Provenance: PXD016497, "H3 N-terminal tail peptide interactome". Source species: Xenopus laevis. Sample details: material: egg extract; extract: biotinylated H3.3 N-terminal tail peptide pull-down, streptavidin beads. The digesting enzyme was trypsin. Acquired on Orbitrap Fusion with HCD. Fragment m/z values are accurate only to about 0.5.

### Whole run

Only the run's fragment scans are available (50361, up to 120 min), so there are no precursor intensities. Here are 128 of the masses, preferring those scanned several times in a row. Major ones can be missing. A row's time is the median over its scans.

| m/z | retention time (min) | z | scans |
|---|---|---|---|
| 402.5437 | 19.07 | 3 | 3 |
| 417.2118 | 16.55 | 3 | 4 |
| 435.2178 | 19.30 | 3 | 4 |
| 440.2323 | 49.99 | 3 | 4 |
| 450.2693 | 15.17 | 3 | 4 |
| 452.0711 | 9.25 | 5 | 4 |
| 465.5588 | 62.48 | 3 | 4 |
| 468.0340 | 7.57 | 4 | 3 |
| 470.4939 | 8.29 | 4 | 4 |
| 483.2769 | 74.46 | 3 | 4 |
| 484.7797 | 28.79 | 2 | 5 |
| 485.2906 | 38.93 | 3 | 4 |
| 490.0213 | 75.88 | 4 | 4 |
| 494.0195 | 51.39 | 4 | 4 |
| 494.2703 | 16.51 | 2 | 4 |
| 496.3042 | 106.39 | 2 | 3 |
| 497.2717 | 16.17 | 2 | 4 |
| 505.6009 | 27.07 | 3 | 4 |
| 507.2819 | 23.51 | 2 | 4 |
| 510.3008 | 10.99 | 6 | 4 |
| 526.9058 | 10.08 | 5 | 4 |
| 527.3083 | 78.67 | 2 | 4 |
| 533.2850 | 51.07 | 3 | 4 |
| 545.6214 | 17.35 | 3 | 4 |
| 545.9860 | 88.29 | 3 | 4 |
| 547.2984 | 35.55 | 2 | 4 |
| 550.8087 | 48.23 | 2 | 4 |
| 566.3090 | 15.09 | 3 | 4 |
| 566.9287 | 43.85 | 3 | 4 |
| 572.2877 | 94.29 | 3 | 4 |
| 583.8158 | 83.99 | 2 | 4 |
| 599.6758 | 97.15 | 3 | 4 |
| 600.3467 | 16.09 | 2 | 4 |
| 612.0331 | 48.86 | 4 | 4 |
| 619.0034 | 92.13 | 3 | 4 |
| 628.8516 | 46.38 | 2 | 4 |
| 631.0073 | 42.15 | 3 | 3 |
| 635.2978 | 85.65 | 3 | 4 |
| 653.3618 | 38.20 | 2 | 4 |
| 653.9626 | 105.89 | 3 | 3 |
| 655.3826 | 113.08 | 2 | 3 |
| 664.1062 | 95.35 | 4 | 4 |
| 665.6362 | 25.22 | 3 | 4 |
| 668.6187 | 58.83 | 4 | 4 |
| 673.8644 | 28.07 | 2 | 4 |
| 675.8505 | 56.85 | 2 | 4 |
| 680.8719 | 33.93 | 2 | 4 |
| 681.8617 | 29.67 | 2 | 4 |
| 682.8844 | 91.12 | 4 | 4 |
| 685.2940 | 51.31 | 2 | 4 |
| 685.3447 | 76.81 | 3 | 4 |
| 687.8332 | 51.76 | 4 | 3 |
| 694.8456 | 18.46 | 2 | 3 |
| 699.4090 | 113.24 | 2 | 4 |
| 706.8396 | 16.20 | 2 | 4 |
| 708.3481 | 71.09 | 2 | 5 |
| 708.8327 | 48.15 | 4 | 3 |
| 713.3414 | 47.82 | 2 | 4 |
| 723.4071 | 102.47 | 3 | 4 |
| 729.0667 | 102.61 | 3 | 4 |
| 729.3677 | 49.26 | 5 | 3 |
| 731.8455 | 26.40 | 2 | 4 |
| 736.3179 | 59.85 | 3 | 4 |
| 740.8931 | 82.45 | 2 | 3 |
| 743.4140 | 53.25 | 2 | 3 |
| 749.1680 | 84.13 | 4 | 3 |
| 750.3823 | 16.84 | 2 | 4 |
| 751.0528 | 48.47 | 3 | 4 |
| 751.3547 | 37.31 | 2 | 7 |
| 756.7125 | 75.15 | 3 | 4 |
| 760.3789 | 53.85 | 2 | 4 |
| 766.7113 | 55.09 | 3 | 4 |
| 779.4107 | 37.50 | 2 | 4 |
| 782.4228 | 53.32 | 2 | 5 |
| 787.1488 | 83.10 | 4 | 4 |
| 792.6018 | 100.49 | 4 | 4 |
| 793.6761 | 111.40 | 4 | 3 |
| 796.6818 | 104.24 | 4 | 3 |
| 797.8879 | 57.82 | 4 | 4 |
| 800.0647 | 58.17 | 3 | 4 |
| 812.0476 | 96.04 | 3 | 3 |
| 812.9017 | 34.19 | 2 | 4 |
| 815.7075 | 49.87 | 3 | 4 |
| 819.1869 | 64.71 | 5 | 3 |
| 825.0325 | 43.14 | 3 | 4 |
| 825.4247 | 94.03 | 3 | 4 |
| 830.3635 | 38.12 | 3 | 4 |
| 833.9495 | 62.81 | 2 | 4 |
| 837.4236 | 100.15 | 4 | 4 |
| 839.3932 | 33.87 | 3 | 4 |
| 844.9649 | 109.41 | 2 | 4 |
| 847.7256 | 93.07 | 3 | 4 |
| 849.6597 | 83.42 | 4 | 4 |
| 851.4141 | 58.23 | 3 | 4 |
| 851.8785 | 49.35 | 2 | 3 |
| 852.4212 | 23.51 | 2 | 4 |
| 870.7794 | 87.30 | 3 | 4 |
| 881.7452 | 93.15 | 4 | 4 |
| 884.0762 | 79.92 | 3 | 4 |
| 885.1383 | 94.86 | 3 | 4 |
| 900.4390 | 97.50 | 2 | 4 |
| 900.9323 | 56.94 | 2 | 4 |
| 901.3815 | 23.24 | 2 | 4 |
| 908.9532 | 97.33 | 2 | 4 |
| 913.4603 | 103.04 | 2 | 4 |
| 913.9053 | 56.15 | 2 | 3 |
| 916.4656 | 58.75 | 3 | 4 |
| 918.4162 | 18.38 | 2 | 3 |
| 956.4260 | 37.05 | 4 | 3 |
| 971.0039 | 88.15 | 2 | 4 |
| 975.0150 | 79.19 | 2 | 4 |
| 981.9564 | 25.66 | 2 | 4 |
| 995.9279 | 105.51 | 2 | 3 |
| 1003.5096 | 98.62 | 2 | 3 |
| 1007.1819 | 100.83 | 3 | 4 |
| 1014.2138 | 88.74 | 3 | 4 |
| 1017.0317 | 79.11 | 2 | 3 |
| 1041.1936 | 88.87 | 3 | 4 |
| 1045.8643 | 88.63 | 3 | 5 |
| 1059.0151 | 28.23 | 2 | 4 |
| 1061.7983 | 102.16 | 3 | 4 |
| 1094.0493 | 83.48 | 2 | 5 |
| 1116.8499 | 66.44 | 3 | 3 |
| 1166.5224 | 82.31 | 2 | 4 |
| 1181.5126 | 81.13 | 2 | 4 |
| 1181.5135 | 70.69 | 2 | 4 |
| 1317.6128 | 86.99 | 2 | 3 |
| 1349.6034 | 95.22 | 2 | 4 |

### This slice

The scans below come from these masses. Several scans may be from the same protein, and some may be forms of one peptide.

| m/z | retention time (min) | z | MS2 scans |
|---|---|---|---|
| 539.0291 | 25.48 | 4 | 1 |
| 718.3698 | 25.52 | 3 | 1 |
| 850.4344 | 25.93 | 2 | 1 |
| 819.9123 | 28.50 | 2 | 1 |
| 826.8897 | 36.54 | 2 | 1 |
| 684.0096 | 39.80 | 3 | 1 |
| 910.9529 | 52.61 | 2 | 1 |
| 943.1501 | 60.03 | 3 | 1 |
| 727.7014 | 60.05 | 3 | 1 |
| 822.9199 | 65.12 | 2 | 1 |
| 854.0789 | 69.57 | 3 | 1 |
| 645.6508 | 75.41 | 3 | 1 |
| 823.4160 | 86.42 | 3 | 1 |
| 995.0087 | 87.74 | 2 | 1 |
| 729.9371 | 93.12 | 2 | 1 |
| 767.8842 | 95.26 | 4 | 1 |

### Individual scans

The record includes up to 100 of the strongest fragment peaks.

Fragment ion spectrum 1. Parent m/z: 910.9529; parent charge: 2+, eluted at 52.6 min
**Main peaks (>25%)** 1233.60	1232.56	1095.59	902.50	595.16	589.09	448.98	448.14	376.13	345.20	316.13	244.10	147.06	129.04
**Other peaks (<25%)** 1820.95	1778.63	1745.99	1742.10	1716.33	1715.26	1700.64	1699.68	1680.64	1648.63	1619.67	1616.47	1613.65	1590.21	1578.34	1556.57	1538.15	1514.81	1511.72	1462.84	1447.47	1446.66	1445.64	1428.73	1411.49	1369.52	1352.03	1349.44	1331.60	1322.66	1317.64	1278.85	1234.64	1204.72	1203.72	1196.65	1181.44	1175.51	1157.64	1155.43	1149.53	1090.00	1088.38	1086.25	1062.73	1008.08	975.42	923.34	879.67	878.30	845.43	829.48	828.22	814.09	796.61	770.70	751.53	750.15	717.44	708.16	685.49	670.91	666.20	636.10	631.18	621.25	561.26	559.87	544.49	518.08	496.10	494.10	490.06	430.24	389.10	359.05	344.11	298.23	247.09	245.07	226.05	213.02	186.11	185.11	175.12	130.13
Candidate: MDENVGSLETVEELKK
Conf.: 0.99
Other contenders: none close
Interpreted peaks: 129.04 y1-H2O, 147.06 y1, 247.09 b2, 376.13 b3, 490.06 b4, 561.26 a5, 589.09 b5, 666.20 y12^2, 828.22 b8-H2O, 845.43 y15^2, 975.42 y8 or b9, 1088.38 y9, 1157.64 y10-H2O or b11-H2O, 1175.51 y10 or b11, 1232.56 y11, 1233.60 y11 M+1, 1331.60 y12, 1428.73 y13-NH3, 1445.64 y13, 1446.66 y13 M+1, 1556.57 y14-H2O

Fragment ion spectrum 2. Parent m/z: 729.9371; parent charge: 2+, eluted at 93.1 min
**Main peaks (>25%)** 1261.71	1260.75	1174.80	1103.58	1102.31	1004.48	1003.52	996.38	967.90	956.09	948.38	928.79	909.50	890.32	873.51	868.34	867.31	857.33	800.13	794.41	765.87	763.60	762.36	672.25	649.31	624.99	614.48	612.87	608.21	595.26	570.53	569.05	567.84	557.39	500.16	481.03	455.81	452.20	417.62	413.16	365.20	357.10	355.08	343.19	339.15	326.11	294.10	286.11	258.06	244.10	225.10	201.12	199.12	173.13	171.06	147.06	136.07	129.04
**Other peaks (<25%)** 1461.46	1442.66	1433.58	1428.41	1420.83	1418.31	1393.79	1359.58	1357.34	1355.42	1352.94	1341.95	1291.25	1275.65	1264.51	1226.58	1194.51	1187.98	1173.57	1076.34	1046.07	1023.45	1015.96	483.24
Candidate: VVSAVLQLGNIAFK
Conf.: 0.99
Other contenders: none close
Interpreted peaks: 129.04 y1-H2O, 147.06 y1, 171.06 a2, 199.12 b2, 258.06 a3, 286.11 b3, 294.10 y2, 339.15 b4-H2O, 357.10 b4, 365.20 y3, 649.31 y6, 762.36 y7, 890.32 y8, 1003.52 y9, 1004.48 y9 M+1, 1173.57 y11, 1260.75 y12, 1261.71 y12 M+1, 1359.58 y13

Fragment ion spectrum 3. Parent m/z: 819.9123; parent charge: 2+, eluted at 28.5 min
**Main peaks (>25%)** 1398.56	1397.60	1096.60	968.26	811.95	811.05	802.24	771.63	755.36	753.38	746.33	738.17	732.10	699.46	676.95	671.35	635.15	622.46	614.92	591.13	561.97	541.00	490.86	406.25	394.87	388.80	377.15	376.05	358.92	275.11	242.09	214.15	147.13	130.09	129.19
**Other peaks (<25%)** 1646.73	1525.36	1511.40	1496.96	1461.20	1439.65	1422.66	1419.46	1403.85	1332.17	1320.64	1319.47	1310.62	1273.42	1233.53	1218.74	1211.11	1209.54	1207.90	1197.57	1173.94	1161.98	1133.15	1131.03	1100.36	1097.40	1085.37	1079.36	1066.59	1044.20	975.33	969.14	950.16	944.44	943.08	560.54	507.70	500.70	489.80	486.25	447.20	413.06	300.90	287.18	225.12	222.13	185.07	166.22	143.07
Candidate: QISTLQSQMTDMKK
Conf.: 0.98
Other contenders: none close
Interpreted peaks: 147.13 y1, 214.15 a2, 225.12 b2-NH3, 242.09 b2, 275.11 y2, 406.25 y3, 622.46 y5, 671.35 b6, 699.46 y12^2, 753.38 y6, 811.05 p-H2O^2, 968.26 y8, 969.14 y8 M+1, 1096.60 y9, 1209.54 y10, 1233.53 b11, 1310.62 y11, 1397.60 y12, 1398.56 y12 M+1

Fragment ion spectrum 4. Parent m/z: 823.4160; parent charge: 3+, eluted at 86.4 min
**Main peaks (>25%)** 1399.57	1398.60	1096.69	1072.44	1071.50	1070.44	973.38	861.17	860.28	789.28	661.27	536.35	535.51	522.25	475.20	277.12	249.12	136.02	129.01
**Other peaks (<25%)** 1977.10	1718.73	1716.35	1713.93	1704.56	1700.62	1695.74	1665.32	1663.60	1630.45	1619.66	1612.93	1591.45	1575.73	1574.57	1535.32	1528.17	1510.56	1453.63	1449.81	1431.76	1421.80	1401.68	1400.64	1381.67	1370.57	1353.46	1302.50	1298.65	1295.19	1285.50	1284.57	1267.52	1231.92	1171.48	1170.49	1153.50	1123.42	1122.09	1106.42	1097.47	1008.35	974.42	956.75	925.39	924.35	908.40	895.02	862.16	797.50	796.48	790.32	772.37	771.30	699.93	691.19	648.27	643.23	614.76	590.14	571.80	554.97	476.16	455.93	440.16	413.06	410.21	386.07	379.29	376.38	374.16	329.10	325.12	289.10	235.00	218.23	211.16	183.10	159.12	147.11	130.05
Candidate: YLYVDRNFVNNPLAQADWAAK
Conf.: 0.99
Other contenders: none close
Interpreted peaks: 129.01 y1-H2O, 136.02 immonium Y, 147.11 y1, 159.12 immonium W, 218.23 y2, 249.12 a2, 277.12 b2, 289.10 y3, 440.16 b3, 475.20 y4, 590.14 y5, 643.23 y6-H2O or b10^2, 661.27 y6, 699.93 b11^2, 771.30 y7-H2O, 789.28 y7, 790.32 y7 M+1, 860.28 y8, 861.17 y8 M+1, 908.40 y16^2, 924.35 b7, 973.38 y9, 974.42 y9 M+1, 1070.44 y10, 1096.69 y19^2, 1153.50 b9-NH3 or y20^2, 1170.49 b9, 1267.52 b10-NH3, 1284.57 b10, 1285.50 b10 M+1, 1298.65 y12, 1398.60 b11, 1399.57 b11 M+1

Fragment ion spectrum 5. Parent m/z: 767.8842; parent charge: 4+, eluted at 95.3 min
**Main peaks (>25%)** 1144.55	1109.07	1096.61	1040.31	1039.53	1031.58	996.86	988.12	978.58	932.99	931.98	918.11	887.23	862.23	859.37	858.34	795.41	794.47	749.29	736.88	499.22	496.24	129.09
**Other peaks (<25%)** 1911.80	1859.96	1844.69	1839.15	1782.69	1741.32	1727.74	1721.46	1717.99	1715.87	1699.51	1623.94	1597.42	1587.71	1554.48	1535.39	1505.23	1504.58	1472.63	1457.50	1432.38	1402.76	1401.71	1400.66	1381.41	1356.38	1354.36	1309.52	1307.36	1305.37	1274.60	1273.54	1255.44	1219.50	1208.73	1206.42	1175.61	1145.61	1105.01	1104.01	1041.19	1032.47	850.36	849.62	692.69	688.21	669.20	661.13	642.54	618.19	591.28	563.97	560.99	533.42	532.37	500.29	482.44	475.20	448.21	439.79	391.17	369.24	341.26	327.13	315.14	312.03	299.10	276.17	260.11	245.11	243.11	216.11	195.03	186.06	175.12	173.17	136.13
Candidate: LGKDFSTLESQFQDAQELLQEETRQK
Conf.: 0.99
Other contenders: none close
Interpreted peaks: 129.09 y1-H2O, 216.11 y3^2, 299.10 b3, 496.24 b9^2, 532.37 y4, 661.13 y5, 749.29 b7, 794.47 y13^2, 858.34 y14^2, 862.23 b8, 931.98 y15^2, 1031.58 y8, 1032.47 y8 M+1, 1039.53 y17^2, 1104.01 y18^2, 1144.55 y9, 1145.61 y9 M+1, 1206.42 b11, 1273.54 y10, 1274.60 y10 M+1, 1401.71 y11, 1472.63 y12, 1587.71 y13, 1715.87 y14

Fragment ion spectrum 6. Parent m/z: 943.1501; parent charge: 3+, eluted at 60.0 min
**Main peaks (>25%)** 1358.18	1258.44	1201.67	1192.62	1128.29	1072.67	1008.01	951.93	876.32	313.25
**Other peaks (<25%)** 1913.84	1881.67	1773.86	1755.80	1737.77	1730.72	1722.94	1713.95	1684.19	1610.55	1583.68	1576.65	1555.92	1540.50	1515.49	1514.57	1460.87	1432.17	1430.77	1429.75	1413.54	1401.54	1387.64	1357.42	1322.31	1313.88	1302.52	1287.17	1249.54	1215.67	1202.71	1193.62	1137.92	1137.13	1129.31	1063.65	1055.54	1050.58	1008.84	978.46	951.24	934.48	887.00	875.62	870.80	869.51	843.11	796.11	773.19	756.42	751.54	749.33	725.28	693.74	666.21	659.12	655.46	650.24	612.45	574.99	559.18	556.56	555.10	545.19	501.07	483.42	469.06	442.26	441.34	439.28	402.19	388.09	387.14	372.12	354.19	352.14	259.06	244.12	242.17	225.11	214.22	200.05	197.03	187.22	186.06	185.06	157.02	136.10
Candidate: IAQLEEELEEEQGNTELVNDRLKK
Conf.: 0.99
Other contenders: none close
Interpreted peaks: 185.06 b2, 313.25 b3, 387.14 y6^2, 388.09 y3, 555.10 b5, 666.21 b6-H2O, 693.74 y12^2, 756.42 y6-NH3, 773.19 y6, 887.00 y15^2, 951.93 y16^2, 978.46 b17^2, 1008.01 y17^2, 1055.54 b9, 1063.65 y18-H2O^2, 1072.67 y18^2, 1137.13 y19^2, 1192.62 y20-H2O^2, 1201.67 y20^2, 1215.67 y10, 1258.44 y21^2, 1322.31 y22^2, 1358.18 y23^2, 1514.57 y13, 1515.49 y13 M+1

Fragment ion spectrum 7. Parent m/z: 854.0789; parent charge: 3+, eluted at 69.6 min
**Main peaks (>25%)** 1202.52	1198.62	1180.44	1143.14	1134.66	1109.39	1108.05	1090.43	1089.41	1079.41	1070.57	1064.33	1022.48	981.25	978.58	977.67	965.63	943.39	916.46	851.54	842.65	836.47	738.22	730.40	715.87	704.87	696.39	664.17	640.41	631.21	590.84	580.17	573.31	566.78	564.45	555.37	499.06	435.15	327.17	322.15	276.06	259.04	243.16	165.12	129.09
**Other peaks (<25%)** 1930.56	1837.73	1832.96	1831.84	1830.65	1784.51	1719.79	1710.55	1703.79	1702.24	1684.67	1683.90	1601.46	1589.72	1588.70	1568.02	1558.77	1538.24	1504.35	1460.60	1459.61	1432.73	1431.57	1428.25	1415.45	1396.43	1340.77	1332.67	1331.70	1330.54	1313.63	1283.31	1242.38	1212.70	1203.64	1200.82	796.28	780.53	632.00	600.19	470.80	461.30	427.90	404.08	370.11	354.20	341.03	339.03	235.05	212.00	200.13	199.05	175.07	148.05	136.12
Candidate: M[Oxidation]QQNIVELEEQLEEEEAARQK
Conf.: 0.99
Other contenders: none close
Interpreted peaks: 129.09 y1-H2O, 276.06 b2, 404.08 b3, 555.37 y5-H2O, 573.31 y5, 631.21 b5, 730.40 b6 or y12^2, 851.54 y14^2, 965.63 y16^2, 1022.48 y17^2, 1079.41 y18^2, 1089.41 y9, 1090.43 y9 M+1, 1143.14 y19^2, 1202.52 y10, 1203.64 y10 M+1, 1313.63 y11-NH3, 1330.54 y11, 1459.61 y12, 1588.70 y13, 1683.90 y14-H2O

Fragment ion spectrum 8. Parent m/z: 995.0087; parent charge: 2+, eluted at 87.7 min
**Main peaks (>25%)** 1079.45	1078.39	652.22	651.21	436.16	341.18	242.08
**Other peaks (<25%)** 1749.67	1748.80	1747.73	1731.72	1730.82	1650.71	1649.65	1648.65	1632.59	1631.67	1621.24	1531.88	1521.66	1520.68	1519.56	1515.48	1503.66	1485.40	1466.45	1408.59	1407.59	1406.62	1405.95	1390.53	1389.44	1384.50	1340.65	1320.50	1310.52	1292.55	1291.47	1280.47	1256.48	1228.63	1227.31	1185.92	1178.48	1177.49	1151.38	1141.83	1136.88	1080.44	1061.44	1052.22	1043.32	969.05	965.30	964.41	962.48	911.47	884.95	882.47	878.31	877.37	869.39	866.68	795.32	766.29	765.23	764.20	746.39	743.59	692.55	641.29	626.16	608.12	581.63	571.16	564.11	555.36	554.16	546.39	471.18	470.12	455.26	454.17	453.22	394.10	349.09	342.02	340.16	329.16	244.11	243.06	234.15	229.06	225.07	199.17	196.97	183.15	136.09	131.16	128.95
Candidate: LQVELDNVNSLLSQSDSK
Conf.: 0.99
Other contenders: none close
Interpreted peaks: 128.95 y1-H2O, 225.07 b2-NH3, 234.15 y2, 242.08 b2, 341.18 b3, 349.09 y3, 436.16 y4, 453.22 b4-NH3, 470.12 b4, 471.18 b4 M+1, 564.11 y5, 651.21 y6, 652.22 y6 M+1, 764.20 y7, 795.32 b7-NH3, 877.37 y8, 911.47 b8, 964.41 y9, 965.30 y9 M+1, 1061.44 y10-NH3, 1078.39 y10, 1079.45 y10 M+1, 1177.49 y11, 1291.47 y12, 1406.62 y13, 1407.59 y13 M+1, 1519.56 y14, 1520.68 y14 M+1, 1631.67 y15-NH3, 1632.59 y15-NH3 M+1, 1648.65 y15, 1649.65 y15 M+1, 1730.82 y16-NH3, 1731.72 y16-NH3 M+1, 1747.73 y16, 1748.80 y16 M+1

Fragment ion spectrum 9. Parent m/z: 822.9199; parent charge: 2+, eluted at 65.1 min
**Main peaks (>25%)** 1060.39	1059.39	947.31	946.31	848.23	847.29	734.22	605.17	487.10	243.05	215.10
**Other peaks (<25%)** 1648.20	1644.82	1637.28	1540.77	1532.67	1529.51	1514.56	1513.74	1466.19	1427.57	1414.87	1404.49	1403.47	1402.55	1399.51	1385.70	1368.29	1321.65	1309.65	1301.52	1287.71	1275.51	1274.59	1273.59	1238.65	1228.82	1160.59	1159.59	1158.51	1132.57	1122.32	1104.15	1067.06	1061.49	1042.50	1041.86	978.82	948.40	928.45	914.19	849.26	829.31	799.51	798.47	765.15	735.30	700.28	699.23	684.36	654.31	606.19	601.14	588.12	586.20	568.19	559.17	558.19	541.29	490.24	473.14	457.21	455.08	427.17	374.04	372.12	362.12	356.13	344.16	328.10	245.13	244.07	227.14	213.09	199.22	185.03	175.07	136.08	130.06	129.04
Candidate: LEEDVLVLEDQNTK
Conf.: 0.99
Other contenders: none close
Interpreted peaks: 129.04 y1-H2O, 215.10 a2, 243.05 b2, 344.16 a3 or y3-H2O, 362.12 y3, 372.12 b3, 473.14 y4-NH3, 487.10 b4, 490.24 y4, 558.19 a5, 568.19 b5-H2O, 586.20 b5, 588.12 y5-NH3, 605.17 y5, 606.19 y5 M+1, 699.23 b6, 700.28 b6 M+1, 734.22 y6, 735.30 y6 M+1, 798.47 b7, 829.31 y7-H2O, 847.29 y7, 848.23 y7 M+1, 928.45 y8-H2O, 946.31 y8, 947.31 y8 M+1, 1042.50 y9-NH3, 1059.39 y9, 1060.39 y9 M+1, 1158.51 y10, 1273.59 y11, 1274.59 y11 M+1, 1385.70 y12-NH3, 1402.55 y12, 1403.47 y12 M+1, 1514.56 y13-NH3

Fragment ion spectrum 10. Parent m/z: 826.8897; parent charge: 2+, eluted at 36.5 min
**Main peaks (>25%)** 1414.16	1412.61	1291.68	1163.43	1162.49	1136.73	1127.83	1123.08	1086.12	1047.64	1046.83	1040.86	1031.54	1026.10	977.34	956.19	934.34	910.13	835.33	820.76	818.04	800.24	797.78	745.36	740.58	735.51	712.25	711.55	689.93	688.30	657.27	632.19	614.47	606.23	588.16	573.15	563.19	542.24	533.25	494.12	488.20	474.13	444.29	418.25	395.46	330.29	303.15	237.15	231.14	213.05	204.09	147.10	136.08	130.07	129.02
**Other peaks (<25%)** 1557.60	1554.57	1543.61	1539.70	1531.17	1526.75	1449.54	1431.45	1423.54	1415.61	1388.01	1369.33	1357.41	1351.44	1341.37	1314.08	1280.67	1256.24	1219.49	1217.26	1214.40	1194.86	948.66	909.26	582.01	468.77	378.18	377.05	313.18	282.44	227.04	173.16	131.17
Candidate: TEMEDLVSSKDDVGK
Conf.: 0.99
Other contenders: none close
Interpreted peaks: 129.02 y1-H2O, 147.10 y1, 204.09 y2, 213.05 b2-H2O, 231.14 b2, 303.15 y3, 418.25 y4, 533.25 y5, 582.01 y11^2, 588.16 b5-H2O, 606.23 b5, 712.25 y13^2, 800.24 b7-H2O, 818.04 p-H2O^2, 835.33 y8, 934.34 y9, 1162.49 y11, 1291.68 y12, 1431.45 b13-H2O, 1449.54 b13

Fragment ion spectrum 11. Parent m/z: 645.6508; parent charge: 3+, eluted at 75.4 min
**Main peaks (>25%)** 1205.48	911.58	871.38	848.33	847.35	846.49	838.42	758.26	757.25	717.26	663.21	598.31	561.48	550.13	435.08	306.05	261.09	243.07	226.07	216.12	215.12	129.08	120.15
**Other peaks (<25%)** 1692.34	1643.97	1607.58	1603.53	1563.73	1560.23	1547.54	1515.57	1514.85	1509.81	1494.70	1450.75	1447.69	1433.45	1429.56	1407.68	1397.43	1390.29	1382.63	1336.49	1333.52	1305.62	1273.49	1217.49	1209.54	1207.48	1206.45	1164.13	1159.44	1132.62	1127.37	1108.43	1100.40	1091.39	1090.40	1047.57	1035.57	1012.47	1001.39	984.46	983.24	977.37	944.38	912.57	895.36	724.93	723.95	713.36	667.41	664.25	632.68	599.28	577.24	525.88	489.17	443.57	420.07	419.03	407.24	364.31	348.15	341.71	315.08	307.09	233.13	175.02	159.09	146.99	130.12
Candidate: LEMDLKDLEGQIDSSNK
Conf.: 0.99
Other contenders: none close
Interpreted peaks: 129.08 y1-H2O, 146.99 y1, 175.02 y3^2, 215.12 a2, 226.07 b2-NH3, 243.07 b2, 261.09 y2, 348.15 y3, 435.08 y4, 489.17 b4 or y9^2, 550.13 y5, 663.21 y6, 667.41 y12^2, 713.36 b6-NH3, 723.95 y13^2, 847.35 y15^2, 848.33 y8, 895.36 b16^2, 911.58 y16^2, 977.37 y9, 1090.40 y10, 1091.39 y10 M+1, 1127.37 b10-NH3, 1205.48 y11, 1206.45 y11 M+1, 1333.52 y12

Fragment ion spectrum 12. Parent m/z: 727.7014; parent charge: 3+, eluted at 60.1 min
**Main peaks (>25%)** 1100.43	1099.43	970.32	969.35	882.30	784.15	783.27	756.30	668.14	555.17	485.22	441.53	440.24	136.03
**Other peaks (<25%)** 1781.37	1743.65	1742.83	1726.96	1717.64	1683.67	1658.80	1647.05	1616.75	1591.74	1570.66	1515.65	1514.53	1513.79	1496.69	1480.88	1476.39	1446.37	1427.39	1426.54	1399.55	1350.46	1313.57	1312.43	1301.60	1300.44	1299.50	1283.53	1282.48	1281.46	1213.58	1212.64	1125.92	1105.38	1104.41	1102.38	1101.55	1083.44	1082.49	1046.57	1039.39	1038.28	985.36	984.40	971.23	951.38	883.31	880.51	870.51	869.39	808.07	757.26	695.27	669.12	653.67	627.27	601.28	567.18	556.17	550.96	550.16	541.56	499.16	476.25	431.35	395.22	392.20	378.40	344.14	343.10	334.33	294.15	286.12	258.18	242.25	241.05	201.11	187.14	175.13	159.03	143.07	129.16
Candidate: TRLQQELDDISVDLDHQR
Conf.: 0.99
Other contenders: none close
Interpreted peaks: 175.13 y1, 241.05 b2-NH3, 258.18 b2, 286.12 y2-NH3, 343.10 a3, 392.20 y6^2, 440.24 y3, 485.22 y8^2, 499.16 b4, 550.16 b9^2, 555.17 y4, 627.27 b5, 668.14 y5, 756.30 b6, 783.27 y6, 784.15 y6 M+1, 869.39 b7, 882.30 y7, 883.31 y7 M+1, 951.38 y8-H2O, 969.35 y8, 970.32 y8 M+1, 984.40 b8, 1082.49 y9, 1083.44 y9 M+1, 1099.43 b9, 1100.43 b9 M+1, 1212.64 b10, 1299.50 b11, 1312.43 y11, 1496.69 b13-NH3, 1513.79 b13

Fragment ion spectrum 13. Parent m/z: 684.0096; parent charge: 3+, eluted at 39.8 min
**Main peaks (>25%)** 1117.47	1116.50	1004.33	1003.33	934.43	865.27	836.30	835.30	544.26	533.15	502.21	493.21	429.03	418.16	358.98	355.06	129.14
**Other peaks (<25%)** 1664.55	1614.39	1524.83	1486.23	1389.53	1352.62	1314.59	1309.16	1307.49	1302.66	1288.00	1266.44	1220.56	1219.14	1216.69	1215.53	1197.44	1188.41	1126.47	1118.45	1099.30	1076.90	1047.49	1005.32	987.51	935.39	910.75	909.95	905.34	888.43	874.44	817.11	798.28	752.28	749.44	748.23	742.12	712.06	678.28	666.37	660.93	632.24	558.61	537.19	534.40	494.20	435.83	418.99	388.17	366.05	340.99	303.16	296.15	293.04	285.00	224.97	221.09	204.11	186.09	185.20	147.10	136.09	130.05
Compared with scan 10, this peptide measures about 397.24 Da heavier. Shared peaks include scan 10's y1, y2, y3, y4, y5, y8, y9 and y13^2. Moved by the same mass: scan 10's b5 to 1003.33 (b8 here).
Candidate: QLRTEMEDLVSSKDDVGK
Conf.: 0.99
Other contenders: none close
Interpreted peaks: 129.14 y1-H2O, 147.10 y1, 186.09 y2-H2O, 204.11 y2, 224.97 b2-NH3, 303.16 y3, 388.17 y11^3, 418.16 y4, 418.99 y4 M+1, 502.21 b8^2, 533.15 y5, 558.61 b9^2, 678.28 p-H2O^3, 712.06 y13^2, 748.23 y7, 817.11 b14^2, 835.30 y8, 836.30 y8 M+1, 865.27 b15-H2O^2, 874.44 b15^2, 888.43 b7, 905.34 y16^2, 934.43 y9, 935.39 y9 M+1, 1003.33 b8, 1004.33 b8 M+1, 1047.49 y10, 1116.50 b9, 1117.47 b9 M+1, 1197.44 b10-H2O, 1215.53 b10, 1216.69 b10 M+1, 1302.66 b11, 1389.53 b12

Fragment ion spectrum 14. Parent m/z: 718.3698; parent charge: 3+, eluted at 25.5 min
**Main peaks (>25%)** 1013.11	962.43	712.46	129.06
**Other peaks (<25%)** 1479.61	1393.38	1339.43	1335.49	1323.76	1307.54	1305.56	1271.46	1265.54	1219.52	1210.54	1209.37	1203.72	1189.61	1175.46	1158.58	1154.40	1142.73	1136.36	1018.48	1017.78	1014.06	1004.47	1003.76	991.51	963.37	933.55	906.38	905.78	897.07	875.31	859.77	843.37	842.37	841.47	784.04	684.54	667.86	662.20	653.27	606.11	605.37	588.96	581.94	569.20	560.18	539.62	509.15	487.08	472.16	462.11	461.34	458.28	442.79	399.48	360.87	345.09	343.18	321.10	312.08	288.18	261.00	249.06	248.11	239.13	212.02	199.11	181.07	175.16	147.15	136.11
Candidate: KTLEDEARTHEGQIQEIR
Conf.: 0.99
Other contenders: none close
Interpreted peaks: 175.16 y1, 288.18 y2, 343.18 b3, 569.20 b5-H2O, 606.11 y10^2, 684.54 b12^2, 712.46 p-H2O^3, 784.04 y13^2, 841.47 y14^2, 897.07 y15-H2O^2, 906.38 y15^2, 933.55 b16^2, 962.43 y16^2, 1004.47 y17-NH3^2 or y17-H2O^2, 1013.11 y17^2

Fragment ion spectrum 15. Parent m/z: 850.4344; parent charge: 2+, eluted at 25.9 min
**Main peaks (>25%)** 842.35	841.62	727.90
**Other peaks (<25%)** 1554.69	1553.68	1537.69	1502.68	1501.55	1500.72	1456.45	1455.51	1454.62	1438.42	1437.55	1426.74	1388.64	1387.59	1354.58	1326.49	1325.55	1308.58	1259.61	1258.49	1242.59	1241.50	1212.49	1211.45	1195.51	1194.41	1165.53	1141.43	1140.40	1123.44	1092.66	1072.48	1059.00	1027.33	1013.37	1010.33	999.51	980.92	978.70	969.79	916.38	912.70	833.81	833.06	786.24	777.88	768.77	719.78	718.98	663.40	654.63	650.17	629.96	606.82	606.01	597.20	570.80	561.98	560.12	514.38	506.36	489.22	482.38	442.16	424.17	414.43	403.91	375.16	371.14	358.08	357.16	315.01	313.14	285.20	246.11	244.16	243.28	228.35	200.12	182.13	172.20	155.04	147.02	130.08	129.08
Candidate: QALEGERNELANEVK
Conf.: 0.99
Other contenders: none close
Interpreted peaks: 129.08 y1-H2O, 147.02 y1, 182.13 b2-H2O, 200.12 b2, 246.11 y2, 285.20 a3, 313.14 b3, 357.16 y3-H2O, 375.16 y3, 424.17 b4-H2O, 442.16 b4, 489.22 y4, 560.12 y5, 629.96 y11^2, 663.40 b12^2, 718.98 b13-H2O^2, 727.90 b13^2, 786.24 y14^2, 841.62 p-H2O^2, 842.35 p-NH3^2, 916.38 y8, 1010.33 b9-NH3, 1027.33 b9, 1072.48 y9, 1123.44 b10-NH3, 1140.40 b10, 1141.43 b10 M+1, 1194.41 b11-NH3, 1195.51 b11-NH3 M+1, 1211.45 b11, 1241.50 y11-NH3, 1258.49 y11, 1308.58 b12-NH3, 1325.55 b12, 1326.49 b12 M+1, 1387.59 y12, 1388.64 y12 M+1, 1437.55 b13-NH3, 1438.42 b13-NH3 M+1, 1454.62 b13, 1500.72 y13, 1501.55 y13 M+1

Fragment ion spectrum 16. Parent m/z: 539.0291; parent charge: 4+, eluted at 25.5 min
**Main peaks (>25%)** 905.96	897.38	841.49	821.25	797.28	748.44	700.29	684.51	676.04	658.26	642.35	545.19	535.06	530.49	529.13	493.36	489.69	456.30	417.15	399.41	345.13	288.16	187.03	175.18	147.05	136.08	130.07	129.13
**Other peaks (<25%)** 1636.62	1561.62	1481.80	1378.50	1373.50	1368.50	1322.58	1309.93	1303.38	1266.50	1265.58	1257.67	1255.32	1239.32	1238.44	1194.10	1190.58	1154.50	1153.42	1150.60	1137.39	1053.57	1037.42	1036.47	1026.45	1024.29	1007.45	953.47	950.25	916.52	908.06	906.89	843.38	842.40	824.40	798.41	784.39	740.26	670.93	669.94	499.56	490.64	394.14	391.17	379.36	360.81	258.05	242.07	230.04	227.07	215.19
Same neutral mass as scan 14, in a different charge state and at about the same time. Shared peaks include scan 14's b12^2, y1, y2, y13^2, y14^2 and y15^2.
Candidate: KTLEDEARTHEGQIQEIR
Conf.: 0.99
Other contenders: none close
Interpreted peaks: 175.18 y1, 230.04 b2, 288.16 y2, 394.14 b7^2 or y6^2, 417.15 y3, 456.30 y11^3, 499.56 b13^3, 545.19 y4, 642.35 y16^3, 658.26 y5, 669.94 y17-H2O^3 or y17-NH3^3, 684.51 b12^2, 748.44 b13^2, 784.39 y13^2, 841.49 y14^2, 843.38 y7, 905.96 y15^2, 953.47 y16-H2O^2, 1026.45 b9-H2O

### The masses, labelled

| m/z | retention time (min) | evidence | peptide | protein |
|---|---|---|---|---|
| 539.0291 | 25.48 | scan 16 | KTLEDEARTHEGQIQEIR | myh9.L |
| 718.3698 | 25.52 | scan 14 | KTLEDEARTHEGQIQEIR | myh9.L |
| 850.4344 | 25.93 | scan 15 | QALEGERNELANEVK | myh9.L |
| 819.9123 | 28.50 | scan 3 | QISTLQSQMTDMKK | myh9.L |
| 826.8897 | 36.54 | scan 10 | TEMEDLVSSKDDVGK | myh9.L |
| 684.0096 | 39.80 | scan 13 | QLRTEMEDLVSSKDDVGK | myh9.L |
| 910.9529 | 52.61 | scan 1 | MDENVGSLETVEELKK | myh9.L |
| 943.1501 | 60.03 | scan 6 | IAQLEEELEEEQGNTELVNDRLKK | myh9.L |
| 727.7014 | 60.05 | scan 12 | TRLQQELDDISVDLDHQR | myh9.L |
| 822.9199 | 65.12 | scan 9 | LEEDVLVLEDQNTK | myh9.L |
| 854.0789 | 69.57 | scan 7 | M[Oxidation]QQNIVELEEQLEEEEAARQK | myh9.L |
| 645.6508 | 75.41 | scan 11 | LEMDLKDLEGQIDSSNK | myh9.L |
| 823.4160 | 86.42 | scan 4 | YLYVDRNFVNNPLAQADWAAK | myh9.L |
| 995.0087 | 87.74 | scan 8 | LQVELDNVNSLLSQSDSK | myh9.L |
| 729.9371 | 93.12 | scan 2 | VVSAVLQLGNIAFK | myh9.L |
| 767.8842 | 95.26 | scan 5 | LGKDFSTLESQFQDAQELLQEETRQK | myh9.L |

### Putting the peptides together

- Scans 1, 2, 3, 4, 5, 6, 7, 8, 9, 10, 11, 12, 13, 14, 15 and 16: 15 peptides of Myosin-9 (myh9.L, O93522). These scans cover residues 9-29, 342-355, 941-961, 976-989, 1174-1191, 1220-1234, 1278-1295, 1299-1324, 1358-1371, 1373-1388, 1416-1433, 1501-1518, 1615-1631 and 1731-1754 of its 1964 residues.